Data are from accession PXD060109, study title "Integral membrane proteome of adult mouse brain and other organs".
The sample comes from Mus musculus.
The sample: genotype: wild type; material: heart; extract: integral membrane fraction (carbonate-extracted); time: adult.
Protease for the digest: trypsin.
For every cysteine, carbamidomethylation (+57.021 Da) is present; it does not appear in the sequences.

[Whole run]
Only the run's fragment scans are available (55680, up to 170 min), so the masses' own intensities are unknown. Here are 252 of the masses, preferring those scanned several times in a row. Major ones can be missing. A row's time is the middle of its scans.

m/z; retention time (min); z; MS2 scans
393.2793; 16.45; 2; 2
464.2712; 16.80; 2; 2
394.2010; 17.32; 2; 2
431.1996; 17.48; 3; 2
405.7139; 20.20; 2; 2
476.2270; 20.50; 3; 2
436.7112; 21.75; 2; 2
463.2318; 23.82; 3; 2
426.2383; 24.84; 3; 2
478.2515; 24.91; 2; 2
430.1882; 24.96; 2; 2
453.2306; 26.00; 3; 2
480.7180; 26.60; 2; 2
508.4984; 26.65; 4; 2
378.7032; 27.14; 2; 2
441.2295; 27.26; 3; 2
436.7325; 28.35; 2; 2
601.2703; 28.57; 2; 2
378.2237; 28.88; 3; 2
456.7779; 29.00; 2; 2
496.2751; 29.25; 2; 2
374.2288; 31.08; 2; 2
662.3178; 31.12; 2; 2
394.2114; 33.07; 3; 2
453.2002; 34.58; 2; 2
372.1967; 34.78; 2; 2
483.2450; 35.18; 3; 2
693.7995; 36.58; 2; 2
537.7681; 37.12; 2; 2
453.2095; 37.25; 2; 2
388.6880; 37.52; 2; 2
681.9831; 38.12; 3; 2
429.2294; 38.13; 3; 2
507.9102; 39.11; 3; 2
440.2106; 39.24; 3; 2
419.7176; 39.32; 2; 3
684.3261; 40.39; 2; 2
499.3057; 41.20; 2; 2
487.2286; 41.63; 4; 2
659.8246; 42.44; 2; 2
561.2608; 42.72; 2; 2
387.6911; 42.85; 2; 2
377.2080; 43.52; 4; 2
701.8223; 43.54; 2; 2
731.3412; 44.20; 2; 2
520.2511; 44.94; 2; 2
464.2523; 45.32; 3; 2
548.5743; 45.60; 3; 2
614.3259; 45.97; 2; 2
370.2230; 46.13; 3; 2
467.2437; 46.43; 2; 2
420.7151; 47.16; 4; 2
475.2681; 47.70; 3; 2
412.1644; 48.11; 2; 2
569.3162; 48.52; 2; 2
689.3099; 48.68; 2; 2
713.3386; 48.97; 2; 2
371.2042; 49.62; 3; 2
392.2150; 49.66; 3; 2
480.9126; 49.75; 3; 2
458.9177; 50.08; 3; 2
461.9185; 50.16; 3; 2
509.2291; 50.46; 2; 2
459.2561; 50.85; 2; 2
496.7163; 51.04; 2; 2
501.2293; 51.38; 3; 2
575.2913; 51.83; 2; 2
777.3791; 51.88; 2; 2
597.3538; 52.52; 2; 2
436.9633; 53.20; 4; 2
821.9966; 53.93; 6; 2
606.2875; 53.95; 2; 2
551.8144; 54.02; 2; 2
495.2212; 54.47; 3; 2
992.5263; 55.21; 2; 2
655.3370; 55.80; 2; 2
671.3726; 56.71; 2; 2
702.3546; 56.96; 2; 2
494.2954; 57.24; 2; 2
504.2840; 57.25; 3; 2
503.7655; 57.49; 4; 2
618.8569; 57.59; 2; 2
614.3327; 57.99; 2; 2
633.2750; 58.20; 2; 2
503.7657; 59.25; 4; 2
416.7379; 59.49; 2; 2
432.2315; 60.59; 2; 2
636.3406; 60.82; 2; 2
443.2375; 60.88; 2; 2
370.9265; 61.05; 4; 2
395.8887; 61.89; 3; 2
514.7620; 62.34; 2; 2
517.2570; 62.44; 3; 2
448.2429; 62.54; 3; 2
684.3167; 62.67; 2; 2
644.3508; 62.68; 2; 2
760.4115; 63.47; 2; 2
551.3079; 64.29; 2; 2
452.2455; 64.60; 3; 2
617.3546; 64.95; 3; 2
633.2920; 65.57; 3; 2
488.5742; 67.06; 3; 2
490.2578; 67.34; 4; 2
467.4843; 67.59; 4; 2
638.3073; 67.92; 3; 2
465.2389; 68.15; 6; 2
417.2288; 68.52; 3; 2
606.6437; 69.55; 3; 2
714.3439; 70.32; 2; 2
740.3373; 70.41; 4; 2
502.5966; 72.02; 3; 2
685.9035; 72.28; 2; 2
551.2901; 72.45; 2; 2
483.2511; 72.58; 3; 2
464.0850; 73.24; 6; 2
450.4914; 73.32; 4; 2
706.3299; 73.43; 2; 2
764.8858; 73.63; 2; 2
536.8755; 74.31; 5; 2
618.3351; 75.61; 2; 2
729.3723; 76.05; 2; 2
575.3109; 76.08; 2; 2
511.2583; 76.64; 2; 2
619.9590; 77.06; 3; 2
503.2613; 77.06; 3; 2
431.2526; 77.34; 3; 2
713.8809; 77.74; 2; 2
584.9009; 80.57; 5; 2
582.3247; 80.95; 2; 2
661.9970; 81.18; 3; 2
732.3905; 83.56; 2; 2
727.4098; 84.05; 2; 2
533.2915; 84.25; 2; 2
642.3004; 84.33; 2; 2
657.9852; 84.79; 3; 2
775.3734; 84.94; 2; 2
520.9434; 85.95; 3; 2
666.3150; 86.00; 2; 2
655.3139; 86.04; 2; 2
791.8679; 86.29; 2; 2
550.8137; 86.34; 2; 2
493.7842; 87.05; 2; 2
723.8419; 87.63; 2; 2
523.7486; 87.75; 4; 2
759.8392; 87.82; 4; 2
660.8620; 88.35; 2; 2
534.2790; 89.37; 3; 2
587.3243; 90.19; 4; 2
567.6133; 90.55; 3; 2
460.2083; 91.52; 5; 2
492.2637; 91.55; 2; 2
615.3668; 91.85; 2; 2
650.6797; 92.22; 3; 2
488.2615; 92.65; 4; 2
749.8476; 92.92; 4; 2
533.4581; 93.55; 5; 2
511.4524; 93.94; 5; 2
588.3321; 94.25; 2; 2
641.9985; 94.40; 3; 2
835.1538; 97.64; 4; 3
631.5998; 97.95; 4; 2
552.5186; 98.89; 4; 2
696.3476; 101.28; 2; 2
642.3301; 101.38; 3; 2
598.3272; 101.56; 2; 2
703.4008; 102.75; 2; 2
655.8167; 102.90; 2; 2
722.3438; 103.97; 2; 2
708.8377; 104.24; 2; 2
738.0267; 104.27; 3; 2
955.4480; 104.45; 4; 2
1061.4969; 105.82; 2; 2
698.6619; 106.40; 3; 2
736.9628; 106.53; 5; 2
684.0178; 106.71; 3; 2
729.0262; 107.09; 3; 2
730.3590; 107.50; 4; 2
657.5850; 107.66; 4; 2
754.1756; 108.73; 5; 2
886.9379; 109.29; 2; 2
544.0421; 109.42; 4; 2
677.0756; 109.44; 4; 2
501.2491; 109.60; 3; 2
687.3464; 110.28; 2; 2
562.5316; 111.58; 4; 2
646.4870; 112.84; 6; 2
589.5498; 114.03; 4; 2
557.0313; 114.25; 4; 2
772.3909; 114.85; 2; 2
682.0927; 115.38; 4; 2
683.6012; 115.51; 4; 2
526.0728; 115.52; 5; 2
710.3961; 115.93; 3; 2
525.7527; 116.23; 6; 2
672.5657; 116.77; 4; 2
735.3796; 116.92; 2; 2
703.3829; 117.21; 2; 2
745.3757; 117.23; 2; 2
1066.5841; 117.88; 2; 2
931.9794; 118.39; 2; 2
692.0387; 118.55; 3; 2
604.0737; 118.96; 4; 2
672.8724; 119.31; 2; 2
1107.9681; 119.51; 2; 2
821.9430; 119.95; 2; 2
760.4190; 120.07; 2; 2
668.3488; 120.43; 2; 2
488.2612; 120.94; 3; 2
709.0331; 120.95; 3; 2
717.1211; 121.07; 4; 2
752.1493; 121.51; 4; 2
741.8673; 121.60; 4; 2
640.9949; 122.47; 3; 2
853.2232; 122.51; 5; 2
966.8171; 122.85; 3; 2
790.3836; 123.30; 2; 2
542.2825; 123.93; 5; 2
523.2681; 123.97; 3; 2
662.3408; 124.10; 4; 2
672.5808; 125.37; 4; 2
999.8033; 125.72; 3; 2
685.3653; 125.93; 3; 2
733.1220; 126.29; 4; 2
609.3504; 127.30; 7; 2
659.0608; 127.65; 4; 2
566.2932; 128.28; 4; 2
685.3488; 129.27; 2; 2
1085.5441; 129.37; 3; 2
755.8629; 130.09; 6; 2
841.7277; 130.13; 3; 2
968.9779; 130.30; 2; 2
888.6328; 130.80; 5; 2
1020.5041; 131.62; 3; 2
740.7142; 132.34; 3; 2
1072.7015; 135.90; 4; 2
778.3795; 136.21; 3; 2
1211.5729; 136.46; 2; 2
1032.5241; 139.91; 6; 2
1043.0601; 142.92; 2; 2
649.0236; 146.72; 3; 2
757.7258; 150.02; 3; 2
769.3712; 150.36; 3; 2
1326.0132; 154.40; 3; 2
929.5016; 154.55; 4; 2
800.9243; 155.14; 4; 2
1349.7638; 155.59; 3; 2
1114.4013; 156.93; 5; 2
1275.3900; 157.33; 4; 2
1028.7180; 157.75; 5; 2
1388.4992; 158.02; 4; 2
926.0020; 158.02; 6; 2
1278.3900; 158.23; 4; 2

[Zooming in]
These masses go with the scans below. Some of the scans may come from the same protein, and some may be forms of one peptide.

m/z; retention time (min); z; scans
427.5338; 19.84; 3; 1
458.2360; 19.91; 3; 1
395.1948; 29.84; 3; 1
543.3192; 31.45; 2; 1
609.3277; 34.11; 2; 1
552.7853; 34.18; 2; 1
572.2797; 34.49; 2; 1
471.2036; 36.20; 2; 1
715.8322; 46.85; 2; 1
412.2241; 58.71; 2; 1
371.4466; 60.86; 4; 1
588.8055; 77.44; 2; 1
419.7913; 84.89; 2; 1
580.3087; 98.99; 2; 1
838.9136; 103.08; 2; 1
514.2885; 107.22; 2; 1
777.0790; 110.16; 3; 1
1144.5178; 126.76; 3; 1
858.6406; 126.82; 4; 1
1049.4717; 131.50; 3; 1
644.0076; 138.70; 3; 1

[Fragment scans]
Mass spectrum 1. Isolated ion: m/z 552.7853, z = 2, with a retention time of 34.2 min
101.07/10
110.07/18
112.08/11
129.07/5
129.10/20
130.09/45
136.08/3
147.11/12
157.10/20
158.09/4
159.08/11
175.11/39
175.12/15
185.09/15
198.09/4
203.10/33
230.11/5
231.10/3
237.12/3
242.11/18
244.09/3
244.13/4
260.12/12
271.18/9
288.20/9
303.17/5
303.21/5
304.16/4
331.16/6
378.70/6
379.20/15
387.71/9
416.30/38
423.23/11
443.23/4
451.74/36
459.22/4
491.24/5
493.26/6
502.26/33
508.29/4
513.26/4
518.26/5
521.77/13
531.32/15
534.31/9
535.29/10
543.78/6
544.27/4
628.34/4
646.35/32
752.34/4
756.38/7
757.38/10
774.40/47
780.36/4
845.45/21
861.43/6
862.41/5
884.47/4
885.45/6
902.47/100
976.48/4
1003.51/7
Candidate: TTGAQDDLRK
Estimated confidence: high
Peak assignments:
101.07/10 imm(Q)
110.07/18 none
112.08/11 none
129.07/5 internal-GA
129.10/20 y1-H2O
130.09/45 y1-NH3
136.08/3 none
147.11/12 y1
157.10/20 none
158.09/4 none
159.08/11 internal-TG
175.11/39 a2
175.12/15 none
185.09/15 b2-H2O
198.09/4 none
203.10/33 b2
230.11/5 internal-TGA
231.10/3 none
237.12/3 none
242.11/18 b3-H2O
244.09/3 internal-QD
244.13/4 none
260.12/12 b3
271.18/9 none
288.20/9 none
303.17/5 a4
303.21/5 y2
304.16/4 none
331.16/6 b4
378.70/6 y6-H2O++
379.20/15 y6-NH3++
387.71/9 y6++
416.30/38 y3
423.23/11 y7++
443.23/4 y8-NH3++
451.74/36 y8++
459.22/4 b5
491.24/5 none
493.26/6 y9-H2O++
502.26/33 y9++
508.29/4 none
513.26/4 none
518.26/5 none
521.77/13 none
531.32/15 y4
534.31/9 none
535.29/10 none
543.78/6 precursor-H2O++
544.27/4 precursor-NH3++
628.34/4 y5-H2O
646.35/32 y5
752.34/4 none
756.38/7 none
757.38/10 y6-NH3
774.40/47 y6
780.36/4 none
845.45/21 y7
861.43/6 none
862.41/5 none
884.47/4 y8-H2O
885.45/6 y8-NH3
902.47/100 y8
976.48/4 none
1003.51/7 y9

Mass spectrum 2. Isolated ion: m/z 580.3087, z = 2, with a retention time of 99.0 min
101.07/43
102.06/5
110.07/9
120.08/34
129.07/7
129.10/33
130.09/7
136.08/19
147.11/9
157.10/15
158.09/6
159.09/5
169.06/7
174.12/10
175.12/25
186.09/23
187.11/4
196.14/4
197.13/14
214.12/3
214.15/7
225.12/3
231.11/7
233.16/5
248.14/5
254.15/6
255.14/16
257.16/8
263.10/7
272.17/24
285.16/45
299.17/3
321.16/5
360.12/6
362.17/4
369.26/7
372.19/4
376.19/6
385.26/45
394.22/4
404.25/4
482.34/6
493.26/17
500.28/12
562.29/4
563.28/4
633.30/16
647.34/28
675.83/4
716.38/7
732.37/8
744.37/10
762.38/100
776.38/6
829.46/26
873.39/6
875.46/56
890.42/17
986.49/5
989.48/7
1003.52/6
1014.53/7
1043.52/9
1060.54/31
Candidate: VGQIS[Formyl]FDLPR
Estimated confidence: fairly high
Peak assignments:
101.07/43 imm(Q)
102.06/5 none
110.07/9 none
120.08/34 imm(F)
129.07/7 none
129.10/33 a2
130.09/7 none
136.08/19 none
147.11/9 none
157.10/15 b2
158.09/6 y1-NH3
159.09/5 none
169.06/7 none
174.12/10 none
175.12/25 y1
186.09/23 internal-GQ
187.11/4 none
196.14/4 none
197.13/14 none
214.12/3 none
214.15/7 none
225.12/3 none
231.11/7 none
233.16/5 none
248.14/5 none
254.15/6 none
255.14/16 y2-NH3
257.16/8 a3
263.10/7 internal-S[Formyl]F
272.17/24 y2
285.16/45 b3
299.17/3 internal-GQI
321.16/5 none
360.12/6 none
362.17/4 none
369.26/7 none
372.19/4 none
376.19/6 internal-IS[Formyl]F
385.26/45 y3
394.22/4 none
404.25/4 none
482.34/6 none
493.26/17 y8-H2O++
500.28/12 y4
562.29/4 none
563.28/4 none
633.30/16 none
647.34/28 none
675.83/4 none
716.38/7 none
732.37/8 none
744.37/10 y6-H2O
762.38/100 y6
776.38/6 none
829.46/26 none
873.39/6 none
875.46/56 y7
890.42/17 none
986.49/5 y8-NH3
989.48/7 none
1003.52/6 y8
1014.53/7 none
1043.52/9 y9-NH3
1060.54/31 y9

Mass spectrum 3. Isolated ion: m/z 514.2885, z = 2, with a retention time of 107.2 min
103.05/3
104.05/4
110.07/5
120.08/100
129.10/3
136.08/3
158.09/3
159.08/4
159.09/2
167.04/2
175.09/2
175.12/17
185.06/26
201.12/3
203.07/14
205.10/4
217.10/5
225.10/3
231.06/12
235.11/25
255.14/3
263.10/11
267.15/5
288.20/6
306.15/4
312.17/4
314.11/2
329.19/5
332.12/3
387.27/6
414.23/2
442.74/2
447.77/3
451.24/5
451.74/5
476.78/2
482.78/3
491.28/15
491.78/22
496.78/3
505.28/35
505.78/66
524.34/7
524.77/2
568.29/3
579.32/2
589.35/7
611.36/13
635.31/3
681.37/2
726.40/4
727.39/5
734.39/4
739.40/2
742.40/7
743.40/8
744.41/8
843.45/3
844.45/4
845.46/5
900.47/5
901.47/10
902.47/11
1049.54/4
Candidate: unidentified

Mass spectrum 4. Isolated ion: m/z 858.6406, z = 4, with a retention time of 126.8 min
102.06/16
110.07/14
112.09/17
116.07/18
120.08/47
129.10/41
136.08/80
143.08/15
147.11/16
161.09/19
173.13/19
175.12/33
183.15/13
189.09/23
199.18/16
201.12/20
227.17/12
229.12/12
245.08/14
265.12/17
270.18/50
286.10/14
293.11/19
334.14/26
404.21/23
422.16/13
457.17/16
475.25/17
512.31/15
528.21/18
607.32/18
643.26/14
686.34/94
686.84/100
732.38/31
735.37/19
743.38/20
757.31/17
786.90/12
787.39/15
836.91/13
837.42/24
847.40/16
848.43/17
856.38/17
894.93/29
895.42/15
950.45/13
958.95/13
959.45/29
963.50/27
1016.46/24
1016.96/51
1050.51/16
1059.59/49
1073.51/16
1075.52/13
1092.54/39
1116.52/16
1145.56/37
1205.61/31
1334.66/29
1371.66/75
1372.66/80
Candidate: STYEEFVEGTGSLDEDTSLPEGLQDWNKER
Estimated confidence: fairly high
Peak assignments:
102.06/16 imm(E)
110.07/14 none
112.09/17 imm(R-NH3)
116.07/18 none
120.08/47 imm(F)
129.10/41 none
136.08/80 imm(Y)
143.08/15 none
147.11/16 none
161.09/19 a2
173.13/19 none
175.12/33 y1
183.15/13 none
189.09/23 b2
199.18/16 none
201.12/20 none
227.17/12 none
229.12/12 none
245.08/14 none
265.12/17 none
270.18/50 none
286.10/14 none
293.11/19 none
334.14/26 b3-H2O
404.21/23 none
422.16/13 internal-YEE
457.17/16 none
475.25/17 none
512.31/15 none
528.21/18 none
607.32/18 none
643.26/14 none
686.34/94 y11++
686.84/100 y11++ 13C
732.38/31 y5
735.37/19 none
743.38/20 none
757.31/17 b6
786.90/12 none
787.39/15 none
836.91/13 y14++
837.42/24 y14++ 13C
847.40/16 y6
848.43/17 none
856.38/17 b7
894.93/29 none
895.42/15 none
950.45/13 none
958.95/13 y16++
959.45/29 y16++ 13C
963.50/27 none
1016.46/24 y17++
1016.96/51 y17++ 13C
1050.51/16 none
1059.59/49 none
1073.51/16 none
1075.52/13 none
1092.54/39 none
1116.52/16 y19++
1145.56/37 y9
1205.61/31 none
1334.66/29 none
1371.66/75 y11
1372.66/80 y11 13C

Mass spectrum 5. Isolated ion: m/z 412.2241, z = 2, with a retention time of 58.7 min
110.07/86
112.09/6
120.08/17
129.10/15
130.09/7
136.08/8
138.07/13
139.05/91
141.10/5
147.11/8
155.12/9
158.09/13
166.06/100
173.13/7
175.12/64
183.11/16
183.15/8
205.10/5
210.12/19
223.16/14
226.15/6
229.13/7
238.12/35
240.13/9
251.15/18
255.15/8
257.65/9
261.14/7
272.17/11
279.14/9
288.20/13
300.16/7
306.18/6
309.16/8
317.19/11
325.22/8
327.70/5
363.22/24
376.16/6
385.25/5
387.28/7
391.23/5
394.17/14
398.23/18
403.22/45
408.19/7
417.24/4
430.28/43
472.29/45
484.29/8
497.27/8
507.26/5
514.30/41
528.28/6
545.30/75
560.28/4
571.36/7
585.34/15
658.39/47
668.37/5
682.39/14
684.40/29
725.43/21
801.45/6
Candidate: [Formyl]-HLDLAAR
Estimated confidence: fairly high
Peak assignments:
110.07/86 imm(H)
112.09/6 imm(R-NH3)
120.08/17 none
129.10/15 none
130.09/7 none
136.08/8 none
138.07/13 a1
139.05/91 none
141.10/5 none
147.11/8 none
155.12/9 none
158.09/13 y1-NH3
166.06/100 b1
173.13/7 none
175.12/64 y1
183.11/16 none
183.15/8 none
205.10/5 none
210.12/19 none
223.16/14 none
226.15/6 none
229.13/7 y2-NH3
238.12/35 none
240.13/9 none
251.15/18 a2
255.15/8 none
257.65/9 none
261.14/7 b2-H2O
272.17/11 none
279.14/9 b2
288.20/13 none
300.16/7 none
306.18/6 none
309.16/8 none
317.19/11 y3
325.22/8 none
327.70/5 none
363.22/24 none
376.16/6 b3-H2O
385.25/5 none
387.28/7 none
391.23/5 none
394.17/14 b3
398.23/18 none
403.22/45 precursor-H2O++
408.19/7 none
417.24/4 none
430.28/43 y4
472.29/45 none
484.29/8 none
497.27/8 none
507.26/5 b4
514.30/41 none
528.28/6 y5-NH3
545.30/75 y5
560.28/4 b5-H2O
571.36/7 none
585.34/15 none
658.39/47 y6
668.37/5 none
682.39/14 none
684.40/29 none
725.43/21 none
801.45/6 none

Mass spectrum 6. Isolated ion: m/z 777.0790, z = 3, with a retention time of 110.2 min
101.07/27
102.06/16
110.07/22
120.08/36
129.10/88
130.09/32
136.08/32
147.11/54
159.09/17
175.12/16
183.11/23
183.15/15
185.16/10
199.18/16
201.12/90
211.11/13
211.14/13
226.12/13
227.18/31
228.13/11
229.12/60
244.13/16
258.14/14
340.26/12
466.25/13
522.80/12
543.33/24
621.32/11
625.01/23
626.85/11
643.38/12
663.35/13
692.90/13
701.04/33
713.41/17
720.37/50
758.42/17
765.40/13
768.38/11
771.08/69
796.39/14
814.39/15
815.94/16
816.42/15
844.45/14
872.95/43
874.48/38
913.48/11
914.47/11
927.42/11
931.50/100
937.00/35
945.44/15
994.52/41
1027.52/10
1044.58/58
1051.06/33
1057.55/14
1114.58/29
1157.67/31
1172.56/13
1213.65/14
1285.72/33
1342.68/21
Candidate: EVLDKNDMVQLLGPRPFTEK
Estimated confidence: high
Peak assignments:
101.07/27 imm(Q)
102.06/16 a1
110.07/22 none
120.08/36 imm(F)
129.10/88 y1-H2O
130.09/32 y1-NH3
136.08/32 none
147.11/54 y1
159.09/17 none
175.12/16 none
183.11/23 none
183.15/15 none
185.16/10 none
199.18/16 internal-LL-CO
201.12/90 a2
211.11/13 b2-H2O
211.14/13 none
226.12/13 none
227.18/31 internal-LL
228.13/11 internal-VQ
229.12/60 b2
244.13/16 internal-DK
258.14/14 y2-H2O
340.26/12 none
466.25/13 y8++
522.80/12 y9++
543.33/24 none
621.32/11 y5
625.01/23 none
626.85/11 none
643.38/12 y11++
663.35/13 y17+++
692.90/13 y12++
701.04/33 y18+++
713.41/17 none
720.37/50 none
758.42/17 y13++
765.40/13 none
768.38/11 none
771.08/69 precursor-H2O+++
796.39/14 b7-H2O
814.39/15 b7
815.94/16 y14++
816.42/15 none
844.45/14 none
872.95/43 y15++
874.48/38 y7
913.48/11 y8-H2O
914.47/11 y8-NH3
927.42/11 b8-H2O
931.50/100 y8
937.00/35 y16++
945.44/15 b8
994.52/41 y17++
1027.52/10 b18++
1044.58/58 y9
1051.06/33 y18++
1057.55/14 none
1114.58/29 none
1157.67/31 y10
1172.56/13 b10
1213.65/14 none
1285.72/33 y11
1342.68/21 none

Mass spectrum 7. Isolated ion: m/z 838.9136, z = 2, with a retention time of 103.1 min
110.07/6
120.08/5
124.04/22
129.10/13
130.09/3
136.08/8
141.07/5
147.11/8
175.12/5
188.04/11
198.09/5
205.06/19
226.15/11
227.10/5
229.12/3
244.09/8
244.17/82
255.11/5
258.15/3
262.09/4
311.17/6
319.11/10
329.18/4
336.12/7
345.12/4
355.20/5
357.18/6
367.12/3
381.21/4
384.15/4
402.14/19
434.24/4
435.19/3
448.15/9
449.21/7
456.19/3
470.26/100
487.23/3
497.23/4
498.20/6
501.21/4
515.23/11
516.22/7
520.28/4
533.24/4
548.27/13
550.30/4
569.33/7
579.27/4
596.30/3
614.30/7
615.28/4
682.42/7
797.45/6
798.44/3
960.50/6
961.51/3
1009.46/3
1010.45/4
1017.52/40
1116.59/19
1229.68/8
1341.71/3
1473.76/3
Candidate: not identified

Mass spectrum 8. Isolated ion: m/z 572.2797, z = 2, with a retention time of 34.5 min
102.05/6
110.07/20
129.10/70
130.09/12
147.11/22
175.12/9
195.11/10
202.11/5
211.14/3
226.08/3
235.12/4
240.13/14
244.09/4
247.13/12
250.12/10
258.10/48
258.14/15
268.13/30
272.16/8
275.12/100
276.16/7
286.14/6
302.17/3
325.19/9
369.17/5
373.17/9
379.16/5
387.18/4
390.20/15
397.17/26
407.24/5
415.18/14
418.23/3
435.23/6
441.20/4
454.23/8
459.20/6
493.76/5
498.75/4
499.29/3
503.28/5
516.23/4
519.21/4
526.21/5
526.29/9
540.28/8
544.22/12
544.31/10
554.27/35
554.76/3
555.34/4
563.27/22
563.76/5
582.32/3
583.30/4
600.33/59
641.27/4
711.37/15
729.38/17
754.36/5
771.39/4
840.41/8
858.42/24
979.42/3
Candidate: [Formyl]-EKEEPLNEK
Estimated confidence: fairly high
Peak assignments:
102.05/6 imm(E)
110.07/20 none
129.10/70 y1-H2O
130.09/12 y1-NH3
147.11/22 y1
175.12/9 none
195.11/10 none
202.11/5 none
211.14/3 internal-PL
226.08/3 internal-NE-H2O
235.12/4 none
240.13/14 none
244.09/4 internal-NE
247.13/12 none
250.12/10 none
258.10/48 none
258.14/15 a2
268.13/30 b2-H2O
272.16/8 none
275.12/100 none
276.16/7 y2
286.14/6 b2
302.17/3 none
325.19/9 internal-PLN
369.17/5 b6-NH3++
373.17/9 y3-NH3
379.16/5 none
387.18/4 a3
390.20/15 y3
397.17/26 b3-H2O
407.24/5 none
415.18/14 b3
418.23/3 none
435.23/6 none
441.20/4 none
454.23/8 internal-EPLN
459.20/6 none
493.76/5 y8++
498.75/4 none
499.29/3 none
503.28/5 y4
516.23/4 a4
519.21/4 none
526.21/5 b4-H2O
526.29/9 none
540.28/8 none
544.22/12 b4
544.31/10 none
554.27/35 none
554.76/3 none
555.34/4 none
563.27/22 precursor-H2O++
563.76/5 precursor-NH3++
582.32/3 y5-H2O
583.30/4 none
600.33/59 y5
641.27/4 b5
711.37/15 y6-H2O
729.38/17 y6
754.36/5 b6
771.39/4 none
840.41/8 y7-H2O
858.42/24 y7
979.42/3 b8-H2O

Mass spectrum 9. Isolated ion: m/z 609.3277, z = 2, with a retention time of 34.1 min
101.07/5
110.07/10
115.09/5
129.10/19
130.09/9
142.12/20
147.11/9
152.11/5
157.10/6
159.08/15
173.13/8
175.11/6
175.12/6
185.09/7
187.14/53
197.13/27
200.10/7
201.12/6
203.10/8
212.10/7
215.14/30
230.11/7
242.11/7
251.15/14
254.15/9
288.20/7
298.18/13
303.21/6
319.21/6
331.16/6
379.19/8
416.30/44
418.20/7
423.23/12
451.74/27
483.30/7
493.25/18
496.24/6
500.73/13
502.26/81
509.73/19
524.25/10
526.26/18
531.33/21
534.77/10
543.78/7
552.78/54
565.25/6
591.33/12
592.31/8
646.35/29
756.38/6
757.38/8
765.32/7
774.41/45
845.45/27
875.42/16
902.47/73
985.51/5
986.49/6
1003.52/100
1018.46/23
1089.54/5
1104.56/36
Against scan 1, this peptide measures about 113.08 Da heavier. Shared peaks include that scan's y5, y6, y7, y7++, y8, y8++, y9 and y9++.
Candidate: ITTGAQDDLRK
Estimated confidence: high
Peak assignments:
101.07/5 imm(Q)
110.07/10 none
115.09/5 none
129.10/19 y1-H2O
130.09/9 y1-NH3
142.12/20 none
147.11/9 y1
152.11/5 none
157.10/6 none
159.08/15 internal-TG
173.13/8 none
175.11/6 internal-TT-CO
175.12/6 none
185.09/7 internal-TT-H2O
187.14/53 a2
197.13/27 b2-H2O
200.10/7 internal-AQ
201.12/6 none
203.10/8 internal-TT
212.10/7 internal-TGA-H2O
215.14/30 b2
230.11/7 internal-TGA
242.11/7 none
251.15/14 none
254.15/9 none
288.20/7 none
298.18/13 b3-H2O
303.21/6 y2
319.21/6 none
331.16/6 internal-TTGA
379.19/8 y6-NH3++
416.30/44 y3
418.20/7 none
423.23/12 y7++
451.74/27 y8++
483.30/7 none
493.25/18 y9-H2O++
496.24/6 none
500.73/13 none
502.26/81 y9++
509.73/19 none
524.25/10 none
526.26/18 none
531.33/21 y4
534.77/10 none
543.78/7 y10-H2O++
552.78/54 y10++
565.25/6 none
591.33/12 none
592.31/8 none
646.35/29 y5
756.38/6 none
757.38/8 y6-NH3
765.32/7 none
774.41/45 y6
845.45/27 y7
875.42/16 none
902.47/73 y8
985.51/5 y9-H2O
986.49/6 y9-NH3
1003.52/100 y9
1018.46/23 none
1089.54/5 none
1104.56/36 y10

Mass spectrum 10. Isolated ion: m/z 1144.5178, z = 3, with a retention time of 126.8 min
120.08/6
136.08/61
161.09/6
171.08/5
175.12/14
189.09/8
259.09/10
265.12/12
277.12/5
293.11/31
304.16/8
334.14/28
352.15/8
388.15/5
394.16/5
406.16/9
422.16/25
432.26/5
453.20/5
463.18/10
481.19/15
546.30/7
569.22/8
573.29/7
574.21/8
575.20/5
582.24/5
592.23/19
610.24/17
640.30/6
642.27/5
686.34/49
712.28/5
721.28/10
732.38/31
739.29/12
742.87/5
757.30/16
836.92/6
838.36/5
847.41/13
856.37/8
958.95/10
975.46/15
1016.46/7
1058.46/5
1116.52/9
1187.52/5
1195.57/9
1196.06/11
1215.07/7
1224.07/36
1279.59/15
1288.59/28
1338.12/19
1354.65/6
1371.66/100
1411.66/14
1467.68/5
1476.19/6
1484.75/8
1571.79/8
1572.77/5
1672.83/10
The same neutral mass as scan 4, in a different charge state and at about the same time. Shared peaks include that scan's y5, y6, y11, y11++, y14++, y16++, y17++ and y19++.
Candidate: STYEEFVEGTGSLDEDTSLPEGLQDWNKER
Estimated confidence: high
Peak assignments:
120.08/6 imm(F)
136.08/61 imm(Y)
161.09/6 a2
171.08/5 b2-H2O
175.12/14 y1
189.09/8 b2
259.09/10 internal-EE
265.12/12 internal-TY
277.12/5 internal-EF
293.11/31 internal-YE
304.16/8 y2
334.14/28 b3-H2O
352.15/8 b3
388.15/5 internal-EEF-H2O
394.16/5 internal-TYE
406.16/9 internal-EEF
422.16/25 internal-YEE
432.26/5 y3
453.20/5 a4
463.18/10 b4-H2O
481.19/15 b4
546.30/7 y4
569.22/8 internal-YEEF
573.29/7 y9++
574.21/8 none
575.20/5 none
582.24/5 a5
592.23/19 b5-H2O
610.24/17 b5
640.30/6 internal-PEGLQD
642.27/5 none
686.34/49 y11++
712.28/5 none
721.28/10 none
732.38/31 y5
739.29/12 b6-H2O
742.87/5 y12++
757.30/16 b6
836.92/6 y14++
838.36/5 b7-H2O
847.41/13 y6
856.37/8 b7
958.95/10 y16++
975.46/15 y7
1016.46/7 y17++
1058.46/5 none
1116.52/9 y19++
1187.52/5 none
1195.57/9 none
1196.06/11 none
1215.07/7 y22-H2O++
1224.07/36 y22++
1279.59/15 y23-H2O++
1288.59/28 y23++
1338.12/19 y24++
1354.65/6 y11-NH3
1371.66/100 y11
1411.66/14 y25++
1467.68/5 none
1476.19/6 y26++
1484.75/8 y12
1571.79/8 y13
1572.77/5 none
1672.83/10 y14

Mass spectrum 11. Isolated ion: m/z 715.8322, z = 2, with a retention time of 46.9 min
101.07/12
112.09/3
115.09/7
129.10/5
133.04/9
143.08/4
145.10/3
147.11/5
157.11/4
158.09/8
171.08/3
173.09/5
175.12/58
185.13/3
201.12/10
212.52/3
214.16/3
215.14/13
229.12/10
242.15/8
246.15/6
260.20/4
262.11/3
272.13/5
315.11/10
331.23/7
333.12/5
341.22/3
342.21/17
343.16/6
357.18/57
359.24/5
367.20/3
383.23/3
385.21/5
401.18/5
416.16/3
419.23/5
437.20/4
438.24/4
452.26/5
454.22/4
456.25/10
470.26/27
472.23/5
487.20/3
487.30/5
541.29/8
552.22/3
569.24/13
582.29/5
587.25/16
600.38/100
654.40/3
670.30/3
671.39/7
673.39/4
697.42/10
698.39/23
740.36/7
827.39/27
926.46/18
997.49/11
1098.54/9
Candidate: ATCTAVSSAYNSAK
Estimated confidence: high
Peak assignments:
101.07/12 none
112.09/3 none
115.09/7 none
129.10/5 y1-H2O
133.04/9 imm(C(cam))
143.08/4 none
145.10/3 a2
147.11/5 y1
157.11/4 none
158.09/8 none
171.08/3 none
173.09/5 b2
175.12/58 none
185.13/3 none
201.12/10 y2-NH3
212.52/3 none
214.16/3 none
215.14/13 none
229.12/10 none
242.15/8 none
246.15/6 none
260.20/4 none
262.11/3 none
272.13/5 none
315.11/10 b3-H2O
331.23/7 none
333.12/5 b3
341.22/3 none
342.21/17 none
343.16/6 none
357.18/57 none
359.24/5 none
367.20/3 none
383.23/3 none
385.21/5 none
401.18/5 none
416.16/3 b4-H2O
419.23/5 y4
437.20/4 none
438.24/4 none
452.26/5 none
454.22/4 none
456.25/10 none
470.26/27 none
472.23/5 none
487.20/3 b5-H2O
487.30/5 none
541.29/8 none
552.22/3 none
569.24/13 none
582.29/5 y5
587.25/16 none
600.38/100 none
654.40/3 none
670.30/3 none
671.39/7 none
673.39/4 none
697.42/10 none
698.39/23 none
740.36/7 y7
827.39/27 y8
926.46/18 y9
997.49/11 y10
1098.54/9 y11

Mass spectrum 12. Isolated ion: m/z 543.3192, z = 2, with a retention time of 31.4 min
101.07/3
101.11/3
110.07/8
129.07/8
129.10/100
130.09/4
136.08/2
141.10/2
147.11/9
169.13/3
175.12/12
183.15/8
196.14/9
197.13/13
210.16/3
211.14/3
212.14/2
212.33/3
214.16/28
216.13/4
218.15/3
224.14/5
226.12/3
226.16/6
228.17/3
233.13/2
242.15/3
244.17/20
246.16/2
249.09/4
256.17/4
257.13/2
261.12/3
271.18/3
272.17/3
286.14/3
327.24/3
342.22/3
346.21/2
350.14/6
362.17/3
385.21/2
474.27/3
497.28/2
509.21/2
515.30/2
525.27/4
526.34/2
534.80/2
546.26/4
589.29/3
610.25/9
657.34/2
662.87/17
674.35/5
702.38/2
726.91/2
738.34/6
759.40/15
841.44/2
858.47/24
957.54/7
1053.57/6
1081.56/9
Candidate: KVVGLDQQAK
Estimated confidence: high
Peak assignments:
101.07/3 imm(Q)
101.11/3 a1
110.07/8 none
129.07/8 none
129.10/100 y1-H2O
130.09/4 y1-NH3
136.08/2 none
141.10/2 none
147.11/9 y1
169.13/3 none
175.12/12 none
183.15/8 none
196.14/9 none
197.13/13 none
210.16/3 b2-H2O
211.14/3 b2-NH3
212.14/2 none
212.33/3 none
214.16/28 none
216.13/4 none
218.15/3 y2
224.14/5 none
226.12/3 none
226.16/6 none
228.17/3 b2
233.13/2 none
242.15/3 none
244.17/20 none
246.16/2 none
249.09/4 none
256.17/4 internal-VVG
257.13/2 none
261.12/3 none
271.18/3 none
272.17/3 none
286.14/3 y5-H2O++
327.24/3 b3
342.22/3 none
346.21/2 y3
350.14/6 none
362.17/3 none
385.21/2 internal-VGLD
474.27/3 y4
497.28/2 none
509.21/2 none
515.30/2 none
525.27/4 none
526.34/2 none
534.80/2 precursor-NH3++
546.26/4 none
589.29/3 y5
610.25/9 none
657.34/2 none
662.87/17 none
674.35/5 none
702.38/2 y6
726.91/2 none
738.34/6 none
759.40/15 y7
841.44/2 y8-NH3
858.47/24 y8
957.54/7 y9
1053.57/6 none
1081.56/9 none

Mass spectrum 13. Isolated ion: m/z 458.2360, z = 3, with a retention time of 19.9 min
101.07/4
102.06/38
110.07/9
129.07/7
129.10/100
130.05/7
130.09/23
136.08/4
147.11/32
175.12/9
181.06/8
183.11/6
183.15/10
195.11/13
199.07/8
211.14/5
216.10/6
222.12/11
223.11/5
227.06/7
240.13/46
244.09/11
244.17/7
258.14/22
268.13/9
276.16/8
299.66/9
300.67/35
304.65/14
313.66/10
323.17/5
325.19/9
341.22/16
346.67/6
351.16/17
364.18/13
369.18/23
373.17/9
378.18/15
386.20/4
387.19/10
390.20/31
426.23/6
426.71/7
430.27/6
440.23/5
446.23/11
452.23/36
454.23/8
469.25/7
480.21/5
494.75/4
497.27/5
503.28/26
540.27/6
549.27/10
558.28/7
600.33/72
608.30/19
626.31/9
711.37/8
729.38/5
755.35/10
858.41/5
Compared with scan 8, this peptide measures about 229.14 Da heavier. The peaks in common include scan 8's y1, y2, y3, y4, y5, y6 and y7.
Candidate: EKEKEEPLNEK
Estimated confidence: high
Peak assignments:
101.07/4 none
102.06/38 a1
110.07/9 none
129.07/7 none
129.10/100 y1-H2O
130.05/7 none
130.09/23 y1-NH3
136.08/4 none
147.11/32 y1
175.12/9 none
181.06/8 none
183.11/6 none
183.15/10 internal-PL-CO
195.11/13 none
199.07/8 none
211.14/5 internal-PL
216.10/6 internal-NE-CO
222.12/11 none
223.11/5 none
227.06/7 none
240.13/46 b2-H2O
244.09/11 internal-NE
244.17/7 none
258.14/22 b2
268.13/9 none
276.16/8 y2
299.66/9 none
300.67/35 y5++
304.65/14 none
313.66/10 b5-H2O++
323.17/5 none
325.19/9 internal-PLN
341.22/16 none
346.67/6 none
351.16/17 none
364.18/13 none
369.18/23 b3-H2O
373.17/9 y3-NH3
378.18/15 b6-H2O++
386.20/4 none
387.19/10 b3
390.20/31 y3
426.23/6 none
426.71/7 b7-H2O++
430.27/6 none
440.23/5 none
446.23/11 none
452.23/36 precursor-H2O+++
454.23/8 internal-EPLN
469.25/7 none
480.21/5 none
494.75/4 none
497.27/5 b4-H2O
503.28/26 y4
540.27/6 b9-H2O++
549.27/10 b9++
558.28/7 y9++
600.33/72 y5
608.30/19 none
626.31/9 b5-H2O
711.37/8 y6-H2O
729.38/5 y6
755.35/10 b6-H2O
858.41/5 y7

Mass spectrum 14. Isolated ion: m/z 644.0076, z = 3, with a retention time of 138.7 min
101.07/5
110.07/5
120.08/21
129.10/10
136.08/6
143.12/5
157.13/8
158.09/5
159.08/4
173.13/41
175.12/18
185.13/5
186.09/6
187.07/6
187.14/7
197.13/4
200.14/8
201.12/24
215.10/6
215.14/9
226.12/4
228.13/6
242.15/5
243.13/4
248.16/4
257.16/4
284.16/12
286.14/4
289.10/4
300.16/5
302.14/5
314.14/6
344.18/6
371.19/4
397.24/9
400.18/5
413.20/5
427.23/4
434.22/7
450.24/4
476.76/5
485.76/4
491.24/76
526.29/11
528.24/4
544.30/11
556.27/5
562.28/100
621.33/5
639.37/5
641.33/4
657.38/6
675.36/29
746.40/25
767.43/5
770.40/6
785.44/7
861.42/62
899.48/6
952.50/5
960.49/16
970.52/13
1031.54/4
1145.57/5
Candidate: SLTLELQNAVDALAGCVR
Estimated confidence: high
Peak assignments:
101.07/5 imm(Q)
110.07/5 none
120.08/21 none
129.10/10 none
136.08/6 none
143.12/5 none
157.13/8 internal-AL-CO
158.09/5 y1-NH3
159.08/4 internal-DA-CO
173.13/41 a2
175.12/18 y1
185.13/5 internal-AL
186.09/6 internal-NA
187.07/6 internal-DA
187.14/7 internal-LT-CO
197.13/4 internal-LT-H2O
200.14/8 none
201.12/24 b2
215.10/6 internal-VD
215.14/9 internal-LT
226.12/4 none
228.13/6 none
242.15/5 internal-LQ
243.13/4 internal-LE
248.16/4 none
257.16/4 y2-NH3
284.16/12 b3-H2O
286.14/4 internal-AVD
289.10/4 internal-AGC
300.16/5 internal-DAL
302.14/5 none
314.14/6 none
344.18/6 internal-TLE
371.19/4 internal-ELQ
397.24/9 b4-H2O
400.18/5 internal-NAVD
413.20/5 none
427.23/4 internal-LQNA
434.22/7 y3
450.24/4 none
476.76/5 none
485.76/4 none
491.24/76 y4
526.29/11 b5-H2O
528.24/4 none
544.30/11 b5
556.27/5 none
562.28/100 y5
621.33/5 none
639.37/5 b6-H2O
641.33/4 none
657.38/6 b6
675.36/29 y6
746.40/25 y7
767.43/5 b7-H2O
770.40/6 none
785.44/7 b7
861.42/62 y8
899.48/6 b8
952.50/5 b9-H2O
960.49/16 y9
970.52/13 b9
1031.54/4 y10
1145.57/5 y11

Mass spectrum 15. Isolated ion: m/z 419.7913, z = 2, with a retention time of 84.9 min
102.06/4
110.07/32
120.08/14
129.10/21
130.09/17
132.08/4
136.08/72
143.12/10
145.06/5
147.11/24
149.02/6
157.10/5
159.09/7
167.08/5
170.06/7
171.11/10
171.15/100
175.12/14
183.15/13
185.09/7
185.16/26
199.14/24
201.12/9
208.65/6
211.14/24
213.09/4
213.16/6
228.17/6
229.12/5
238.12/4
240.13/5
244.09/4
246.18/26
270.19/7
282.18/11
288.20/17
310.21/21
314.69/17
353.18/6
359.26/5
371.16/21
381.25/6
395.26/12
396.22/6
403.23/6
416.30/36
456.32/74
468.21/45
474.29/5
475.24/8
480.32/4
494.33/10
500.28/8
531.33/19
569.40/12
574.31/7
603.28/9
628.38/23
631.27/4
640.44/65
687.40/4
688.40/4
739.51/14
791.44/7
Candidate: VVALPLVK
Estimated confidence: high
Peak assignments:
102.06/4 none
110.07/32 none
120.08/14 none
129.10/21 y1-H2O
130.09/17 y1-NH3
132.08/4 none
136.08/72 none
143.12/10 none
145.06/5 none
147.11/24 y1
149.02/6 none
157.10/5 none
159.09/7 none
167.08/5 none
170.06/7 none
171.11/10 none
171.15/100 a2
175.12/14 none
183.15/13 none
185.09/7 none
185.16/26 none
199.14/24 b2
201.12/9 none
208.65/6 none
211.14/24 none
213.09/4 none
213.16/6 none
228.17/6 y2-H2O
229.12/5 none
238.12/4 none
240.13/5 none
244.09/4 none
246.18/26 y2
270.19/7 none
282.18/11 internal-ALP
288.20/17 none
310.21/21 internal-PLV
314.69/17 none
353.18/6 none
359.26/5 y3
371.16/21 none
381.25/6 internal-VALP
395.26/12 internal-ALPL
396.22/6 none
403.23/6 none
416.30/36 none
456.32/74 y4
468.21/45 none
474.29/5 none
475.24/8 none
480.32/4 none
494.33/10 none
500.28/8 none
531.33/19 none
569.40/12 y5
574.31/7 none
603.28/9 none
628.38/23 none
631.27/4 none
640.44/65 y6
687.40/4 none
688.40/4 none
739.51/14 y7
791.44/7 none

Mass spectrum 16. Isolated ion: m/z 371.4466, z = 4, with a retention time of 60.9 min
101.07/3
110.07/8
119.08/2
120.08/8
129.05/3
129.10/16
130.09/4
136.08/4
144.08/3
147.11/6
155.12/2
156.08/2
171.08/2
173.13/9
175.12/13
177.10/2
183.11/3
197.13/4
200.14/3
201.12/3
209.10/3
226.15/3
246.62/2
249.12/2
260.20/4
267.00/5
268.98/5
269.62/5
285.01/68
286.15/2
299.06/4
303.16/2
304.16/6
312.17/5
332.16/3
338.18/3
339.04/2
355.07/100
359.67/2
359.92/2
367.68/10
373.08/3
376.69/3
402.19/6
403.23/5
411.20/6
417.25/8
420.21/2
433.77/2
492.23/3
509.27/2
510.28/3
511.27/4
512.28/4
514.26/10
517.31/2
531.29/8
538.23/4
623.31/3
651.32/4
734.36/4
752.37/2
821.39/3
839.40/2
Candidate: unidentified

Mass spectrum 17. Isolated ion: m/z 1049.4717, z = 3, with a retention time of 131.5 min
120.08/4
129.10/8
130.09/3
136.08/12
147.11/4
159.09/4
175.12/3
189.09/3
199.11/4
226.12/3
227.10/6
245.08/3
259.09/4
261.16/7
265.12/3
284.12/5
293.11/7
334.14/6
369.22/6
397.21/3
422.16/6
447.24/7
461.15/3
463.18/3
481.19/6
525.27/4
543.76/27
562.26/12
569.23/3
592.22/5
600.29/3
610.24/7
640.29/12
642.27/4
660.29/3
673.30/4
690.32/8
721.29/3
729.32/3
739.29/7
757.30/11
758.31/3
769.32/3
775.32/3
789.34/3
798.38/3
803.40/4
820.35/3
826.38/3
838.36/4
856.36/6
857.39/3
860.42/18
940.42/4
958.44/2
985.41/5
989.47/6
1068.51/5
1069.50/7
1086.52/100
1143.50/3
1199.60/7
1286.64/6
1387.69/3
Relative to scan 10, the neutral mass is about 285.14 Da lighter. Shared peaks include that scan's b2, b4, b5, b6 and b7. Shifted by that mass, divided by the ion's charge: scan 10's y5 to 447.24 (y3 here), y6 to 562.26 (y4 here), y7 to 690.32 (y5 here), y11 to 1086.52 (y9 here), y11++ to 543.76 (y9++ here).
Candidate: STYEEFVEGTGSLDEDTSLPEGLQDWNK
Estimated confidence: high
Peak assignments:
120.08/4 imm(F)
129.10/8 y1-H2O
130.09/3 y1-NH3
136.08/12 imm(Y)
147.11/4 y1
159.09/4 imm(W)
175.12/3 none
189.09/3 b2
199.11/4 internal-PE-CO
226.12/3 none
227.10/6 internal-PE
245.08/3 internal-DE
259.09/4 internal-EE
261.16/7 y2
265.12/3 internal-TY
284.12/5 internal-PEG
293.11/7 internal-YE
334.14/6 b3-H2O
369.22/6 none
397.21/3 internal-LPEG
422.16/6 internal-YEE
447.24/7 y3
461.15/3 internal-DEDT
463.18/3 b4-H2O
481.19/6 b4
525.27/4 internal-PEGLQ
543.76/27 y9++
562.26/12 y4
569.23/3 none
592.22/5 b5-H2O
600.29/3 none
610.24/7 b5
640.29/12 internal-PEGLQD
642.27/4 none
660.29/3 none
673.30/4 y5-NH3
690.32/8 y5
721.29/3 none
729.32/3 none
739.29/7 b6-H2O
757.30/11 b6
758.31/3 none
769.32/3 none
775.32/3 none
789.34/3 none
798.38/3 none
803.40/4 y6
820.35/3 none
826.38/3 none
838.36/4 b7-H2O
856.36/6 b7
857.39/3 none
860.42/18 y7
940.42/4 none
958.44/2 none
985.41/5 b8
989.47/6 y8
1068.51/5 y9-H2O
1069.50/7 y9-NH3
1086.52/100 y9
1143.50/3 b10
1199.60/7 y10
1286.64/6 y11
1387.69/3 y12

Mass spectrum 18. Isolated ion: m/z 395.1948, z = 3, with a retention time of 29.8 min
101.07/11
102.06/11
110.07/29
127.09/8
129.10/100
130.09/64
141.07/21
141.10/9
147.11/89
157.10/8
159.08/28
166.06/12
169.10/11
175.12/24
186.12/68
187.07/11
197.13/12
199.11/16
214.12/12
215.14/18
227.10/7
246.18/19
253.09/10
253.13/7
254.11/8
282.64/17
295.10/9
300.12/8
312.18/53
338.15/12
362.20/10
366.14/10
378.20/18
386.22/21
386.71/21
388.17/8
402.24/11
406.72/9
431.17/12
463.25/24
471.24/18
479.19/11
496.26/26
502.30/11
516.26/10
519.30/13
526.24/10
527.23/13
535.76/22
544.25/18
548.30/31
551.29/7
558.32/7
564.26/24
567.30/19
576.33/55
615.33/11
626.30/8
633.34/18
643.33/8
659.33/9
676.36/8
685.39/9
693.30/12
Candidate: GEDTTLAPHSR
Estimated confidence: fairly high
Peak assignments:
101.07/11 none
102.06/11 imm(E)
110.07/29 imm(H)
127.09/8 none
129.10/100 none
130.09/64 none
141.07/21 none
141.10/9 none
147.11/89 none
157.10/8 none
159.08/28 a2
166.06/12 none
169.10/11 none
175.12/24 y1
186.12/68 none
187.07/11 b2
197.13/12 none
199.11/16 none
214.12/12 none
215.14/18 none
227.10/7 none
246.18/19 none
253.09/10 none
253.13/7 none
254.11/8 none
282.64/17 none
295.10/9 none
300.12/8 none
312.18/53 none
338.15/12 none
362.20/10 none
366.14/10 none
378.20/18 none
386.22/21 none
386.71/21 none
388.17/8 none
402.24/11 none
406.72/9 none
431.17/12 none
463.25/24 none
471.24/18 none
479.19/11 none
496.26/26 y4
502.30/11 none
516.26/10 none
519.30/13 none
526.24/10 none
527.23/13 none
535.76/22 none
544.25/18 none
548.30/31 none
551.29/7 none
558.32/7 none
564.26/24 none
567.30/19 y5
576.33/55 none
615.33/11 none
626.30/8 none
633.34/18 none
643.33/8 none
659.33/9 none
676.36/8 none
685.39/9 none
693.30/12 none

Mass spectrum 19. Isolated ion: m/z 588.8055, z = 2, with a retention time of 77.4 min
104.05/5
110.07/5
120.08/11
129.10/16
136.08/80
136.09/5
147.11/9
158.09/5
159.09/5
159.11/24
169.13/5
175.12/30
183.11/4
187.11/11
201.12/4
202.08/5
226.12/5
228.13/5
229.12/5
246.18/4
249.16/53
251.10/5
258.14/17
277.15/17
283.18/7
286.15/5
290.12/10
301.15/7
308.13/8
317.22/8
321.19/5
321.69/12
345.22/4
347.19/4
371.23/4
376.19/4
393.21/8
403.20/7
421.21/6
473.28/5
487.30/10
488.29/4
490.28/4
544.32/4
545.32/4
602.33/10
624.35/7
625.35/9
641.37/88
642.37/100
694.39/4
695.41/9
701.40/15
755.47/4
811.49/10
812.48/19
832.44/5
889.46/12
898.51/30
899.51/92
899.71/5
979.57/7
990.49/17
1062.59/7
Candidate: SVTGMVDLAQR
Estimated confidence: high
Peak assignments:
104.05/5 imm(M)
110.07/5 none
120.08/11 none
129.10/16 none
136.08/80 none
136.09/5 none
147.11/9 none
158.09/5 y1-NH3
159.09/5 none
159.11/24 a2
169.13/5 none
175.12/30 y1
183.11/4 none
187.11/11 b2
201.12/4 none
202.08/5 none
226.12/5 none
228.13/5 none
229.12/5 none
246.18/4 none
249.16/53 none
251.10/5 none
258.14/17 none
277.15/17 none
283.18/7 none
286.15/5 y2-NH3
290.12/10 none
301.15/7 none
308.13/8 none
317.22/8 none
321.19/5 none
321.69/12 none
345.22/4 none
347.19/4 none
371.23/4 none
376.19/4 none
393.21/8 none
403.20/7 none
421.21/6 none
473.28/5 none
487.30/10 y4
488.29/4 none
490.28/4 none
544.32/4 none
545.32/4 none
602.33/10 y5
624.35/7 none
625.35/9 none
641.37/88 none
642.37/100 none
694.39/4 none
695.41/9 none
701.40/15 y6
755.47/4 none
811.49/10 none
812.48/19 none
832.44/5 y7
889.46/12 y8
898.51/30 none
899.51/92 none
899.71/5 none
979.57/7 none
990.49/17 y9
1062.59/7 none
Another precursor seems to contribute: LYSGLPAGIQR, charge 2, m/z 587.83; its peaks: b2 277.15, b4 421.21, y4 473.28, y5 544.32, y6 641.37, y9 898.51

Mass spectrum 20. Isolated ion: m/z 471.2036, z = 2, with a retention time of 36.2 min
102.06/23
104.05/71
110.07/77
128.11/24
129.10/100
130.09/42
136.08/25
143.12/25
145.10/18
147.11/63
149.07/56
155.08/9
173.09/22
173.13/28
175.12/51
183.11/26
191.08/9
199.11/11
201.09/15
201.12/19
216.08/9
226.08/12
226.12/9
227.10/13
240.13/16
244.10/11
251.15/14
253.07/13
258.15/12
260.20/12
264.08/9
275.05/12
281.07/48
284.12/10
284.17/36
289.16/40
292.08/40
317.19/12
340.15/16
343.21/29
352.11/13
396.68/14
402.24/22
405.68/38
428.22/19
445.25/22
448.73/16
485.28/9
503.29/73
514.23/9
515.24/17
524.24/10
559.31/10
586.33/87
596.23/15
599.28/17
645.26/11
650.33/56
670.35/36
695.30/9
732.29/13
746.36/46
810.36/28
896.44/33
Candidate: MCM[Oxidation]TLGGR
Estimated confidence: high
Peak assignments:
102.06/23 none
104.05/71 imm(M)
110.07/77 none
128.11/24 none
129.10/100 none
130.09/42 none
136.08/25 none
143.12/25 none
145.10/18 none
147.11/63 none
149.07/56 none
155.08/9 none
173.09/22 none
173.13/28 none
175.12/51 y1
183.11/26 none
191.08/9 none
199.11/11 none
201.09/15 none
201.12/19 none
216.08/9 none
226.08/12 none
226.12/9 none
227.10/13 none
240.13/16 none
244.10/11 none
251.15/14 none
253.07/13 none
258.15/12 none
260.20/12 none
264.08/9 a2
275.05/12 none
281.07/48 none
284.12/10 none
284.17/36 none
289.16/40 y3
292.08/40 b2
317.19/12 none
340.15/16 none
343.21/29 none
352.11/13 none
396.68/14 y7-H2O++
402.24/22 y4
405.68/38 y7++
428.22/19 none
445.25/22 none
448.73/16 none
485.28/9 y5-H2O
503.29/73 y5
514.23/9 none
515.24/17 none
524.24/10 none
559.31/10 none
586.33/87 y6-CH4SO
596.23/15 none
599.28/17 none
645.26/11 none
650.33/56 y6
670.35/36 none
695.30/9 none
732.29/13 none
746.36/46 y7-CH4SO
810.36/28 y7
896.44/33 none

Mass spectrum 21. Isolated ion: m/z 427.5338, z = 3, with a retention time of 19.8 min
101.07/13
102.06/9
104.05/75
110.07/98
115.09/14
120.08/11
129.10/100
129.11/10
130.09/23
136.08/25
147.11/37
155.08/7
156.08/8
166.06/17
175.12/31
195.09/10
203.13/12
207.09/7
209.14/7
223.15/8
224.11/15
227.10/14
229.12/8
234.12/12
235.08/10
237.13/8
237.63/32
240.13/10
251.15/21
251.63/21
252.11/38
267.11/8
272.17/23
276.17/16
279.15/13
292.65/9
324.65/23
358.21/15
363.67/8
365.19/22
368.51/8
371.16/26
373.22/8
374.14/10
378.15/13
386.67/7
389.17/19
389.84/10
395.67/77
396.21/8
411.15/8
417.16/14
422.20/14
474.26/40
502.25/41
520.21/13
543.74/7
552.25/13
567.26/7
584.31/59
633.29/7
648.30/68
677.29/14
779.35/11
Candidate: IHNHMPEM[Oxidation]QK
Estimated confidence: high
Peak assignments:
101.07/13 imm(Q)
102.06/9 imm(E)
104.05/75 imm(M)
110.07/98 imm(H)
115.09/14 none
120.08/11 none
129.10/100 y1-H2O
129.11/10 none
130.09/23 y1-NH3
136.08/25 none
147.11/37 y1
155.08/7 none
156.08/8 none
166.06/17 none
175.12/31 none
195.09/10 none
203.13/12 none
207.09/7 none
209.14/7 none
223.15/8 a2
224.11/15 none
227.10/14 none
229.12/8 none
234.12/12 none
235.08/10 none
237.13/8 none
237.63/32 none
240.13/10 none
251.15/21 b2
251.63/21 b4++
252.11/38 none
267.11/8 none
272.17/23 none
276.17/16 none
279.15/13 none
292.65/9 y5-CH4SO++
324.65/23 y5++
358.21/15 y3-CH4SO
363.67/8 none
365.19/22 b3
368.51/8 none
371.16/26 none
373.22/8 none
374.14/10 internal-PEM[Oxidation]
378.15/13 none
386.67/7 none
389.17/19 internal-HNH
389.84/10 y9+++
395.67/77 none
396.21/8 none
411.15/8 none
417.16/14 none
422.20/14 y3
474.26/40 a4
502.25/41 b4
520.21/13 internal-HNHM
543.74/7 none
552.25/13 none
567.26/7 none
584.31/59 none
633.29/7 b5
648.30/68 y5
677.29/14 none
779.35/11 y6

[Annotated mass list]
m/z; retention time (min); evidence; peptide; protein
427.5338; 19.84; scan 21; IHNHMPEM[Oxidation]QK; Oxa1l
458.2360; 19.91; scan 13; EKEKEEPLNEK; Afg3l2
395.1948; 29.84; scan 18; GEDTTLAPHSR; Plin5
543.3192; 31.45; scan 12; KVVGLDQQAK; Slc25a15
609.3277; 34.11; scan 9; ITTGAQDDLRK; Afg3l2 (or a close relative)
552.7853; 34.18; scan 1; TTGAQDDLRK; Afg3l2 (or a close relative)
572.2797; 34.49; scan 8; [Formyl]-EKEEPLNEK; Afg3l2
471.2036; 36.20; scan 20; MCM[Oxidation]TLGGR; Afg3l2
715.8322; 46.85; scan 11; ATCTAVSSAYNSAK; Plin5
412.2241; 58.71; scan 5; [Formyl]-HLDLAAR; Oxa1l
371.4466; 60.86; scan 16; unknown; -
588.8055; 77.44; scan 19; SVTGMVDLAQR; Plin5
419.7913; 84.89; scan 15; VVALPLVK; Plin5
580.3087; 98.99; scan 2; VGQIS[Formyl]FDLPR; Afg3l2
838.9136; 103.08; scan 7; unknown; -
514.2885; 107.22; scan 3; unknown; -
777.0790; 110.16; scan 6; EVLDKNDMVQLLGPRPFTEK; Afg3l2
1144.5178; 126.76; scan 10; STYEEFVEGTGSLDEDTSLPEGLQDWNKER; Afg3l2
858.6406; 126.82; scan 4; STYEEFVEGTGSLDEDTSLPEGLQDWNKER; Afg3l2
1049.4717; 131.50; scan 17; STYEEFVEGTGSLDEDTSLPEGLQDWNK; Afg3l2
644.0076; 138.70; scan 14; SLTLELQNAVDALAGCVR; Plin5

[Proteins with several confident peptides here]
- Scans 1, 2, 4, 6, 8, 9, 10, 13, 17 and 20: 9 peptides of Mitochondrial inner membrane m-AAA protease component AFG3L2 (Afg3l2, Q8JZQ2). These scans cover residues 624-631, 641-651, 669-678, 733-782 and 789-799 of its 802 residues. 2 of the peptides could also come from a close relative.
- Scans 5 and 21: 2 peptides of Mitochondrial inner membrane protein OXA1L (Oxa1l, Q8BGA9). These scans cover residues 164-173 and 383-389 of its 433 residues.
- Scans 11, 14, 15, 18 and 19: 5 peptides of Perilipin-5 (Plin5, Q8BVZ1). These scans cover residues 5-15, 41-62, 140-150 and 304-321 of its 463 residues.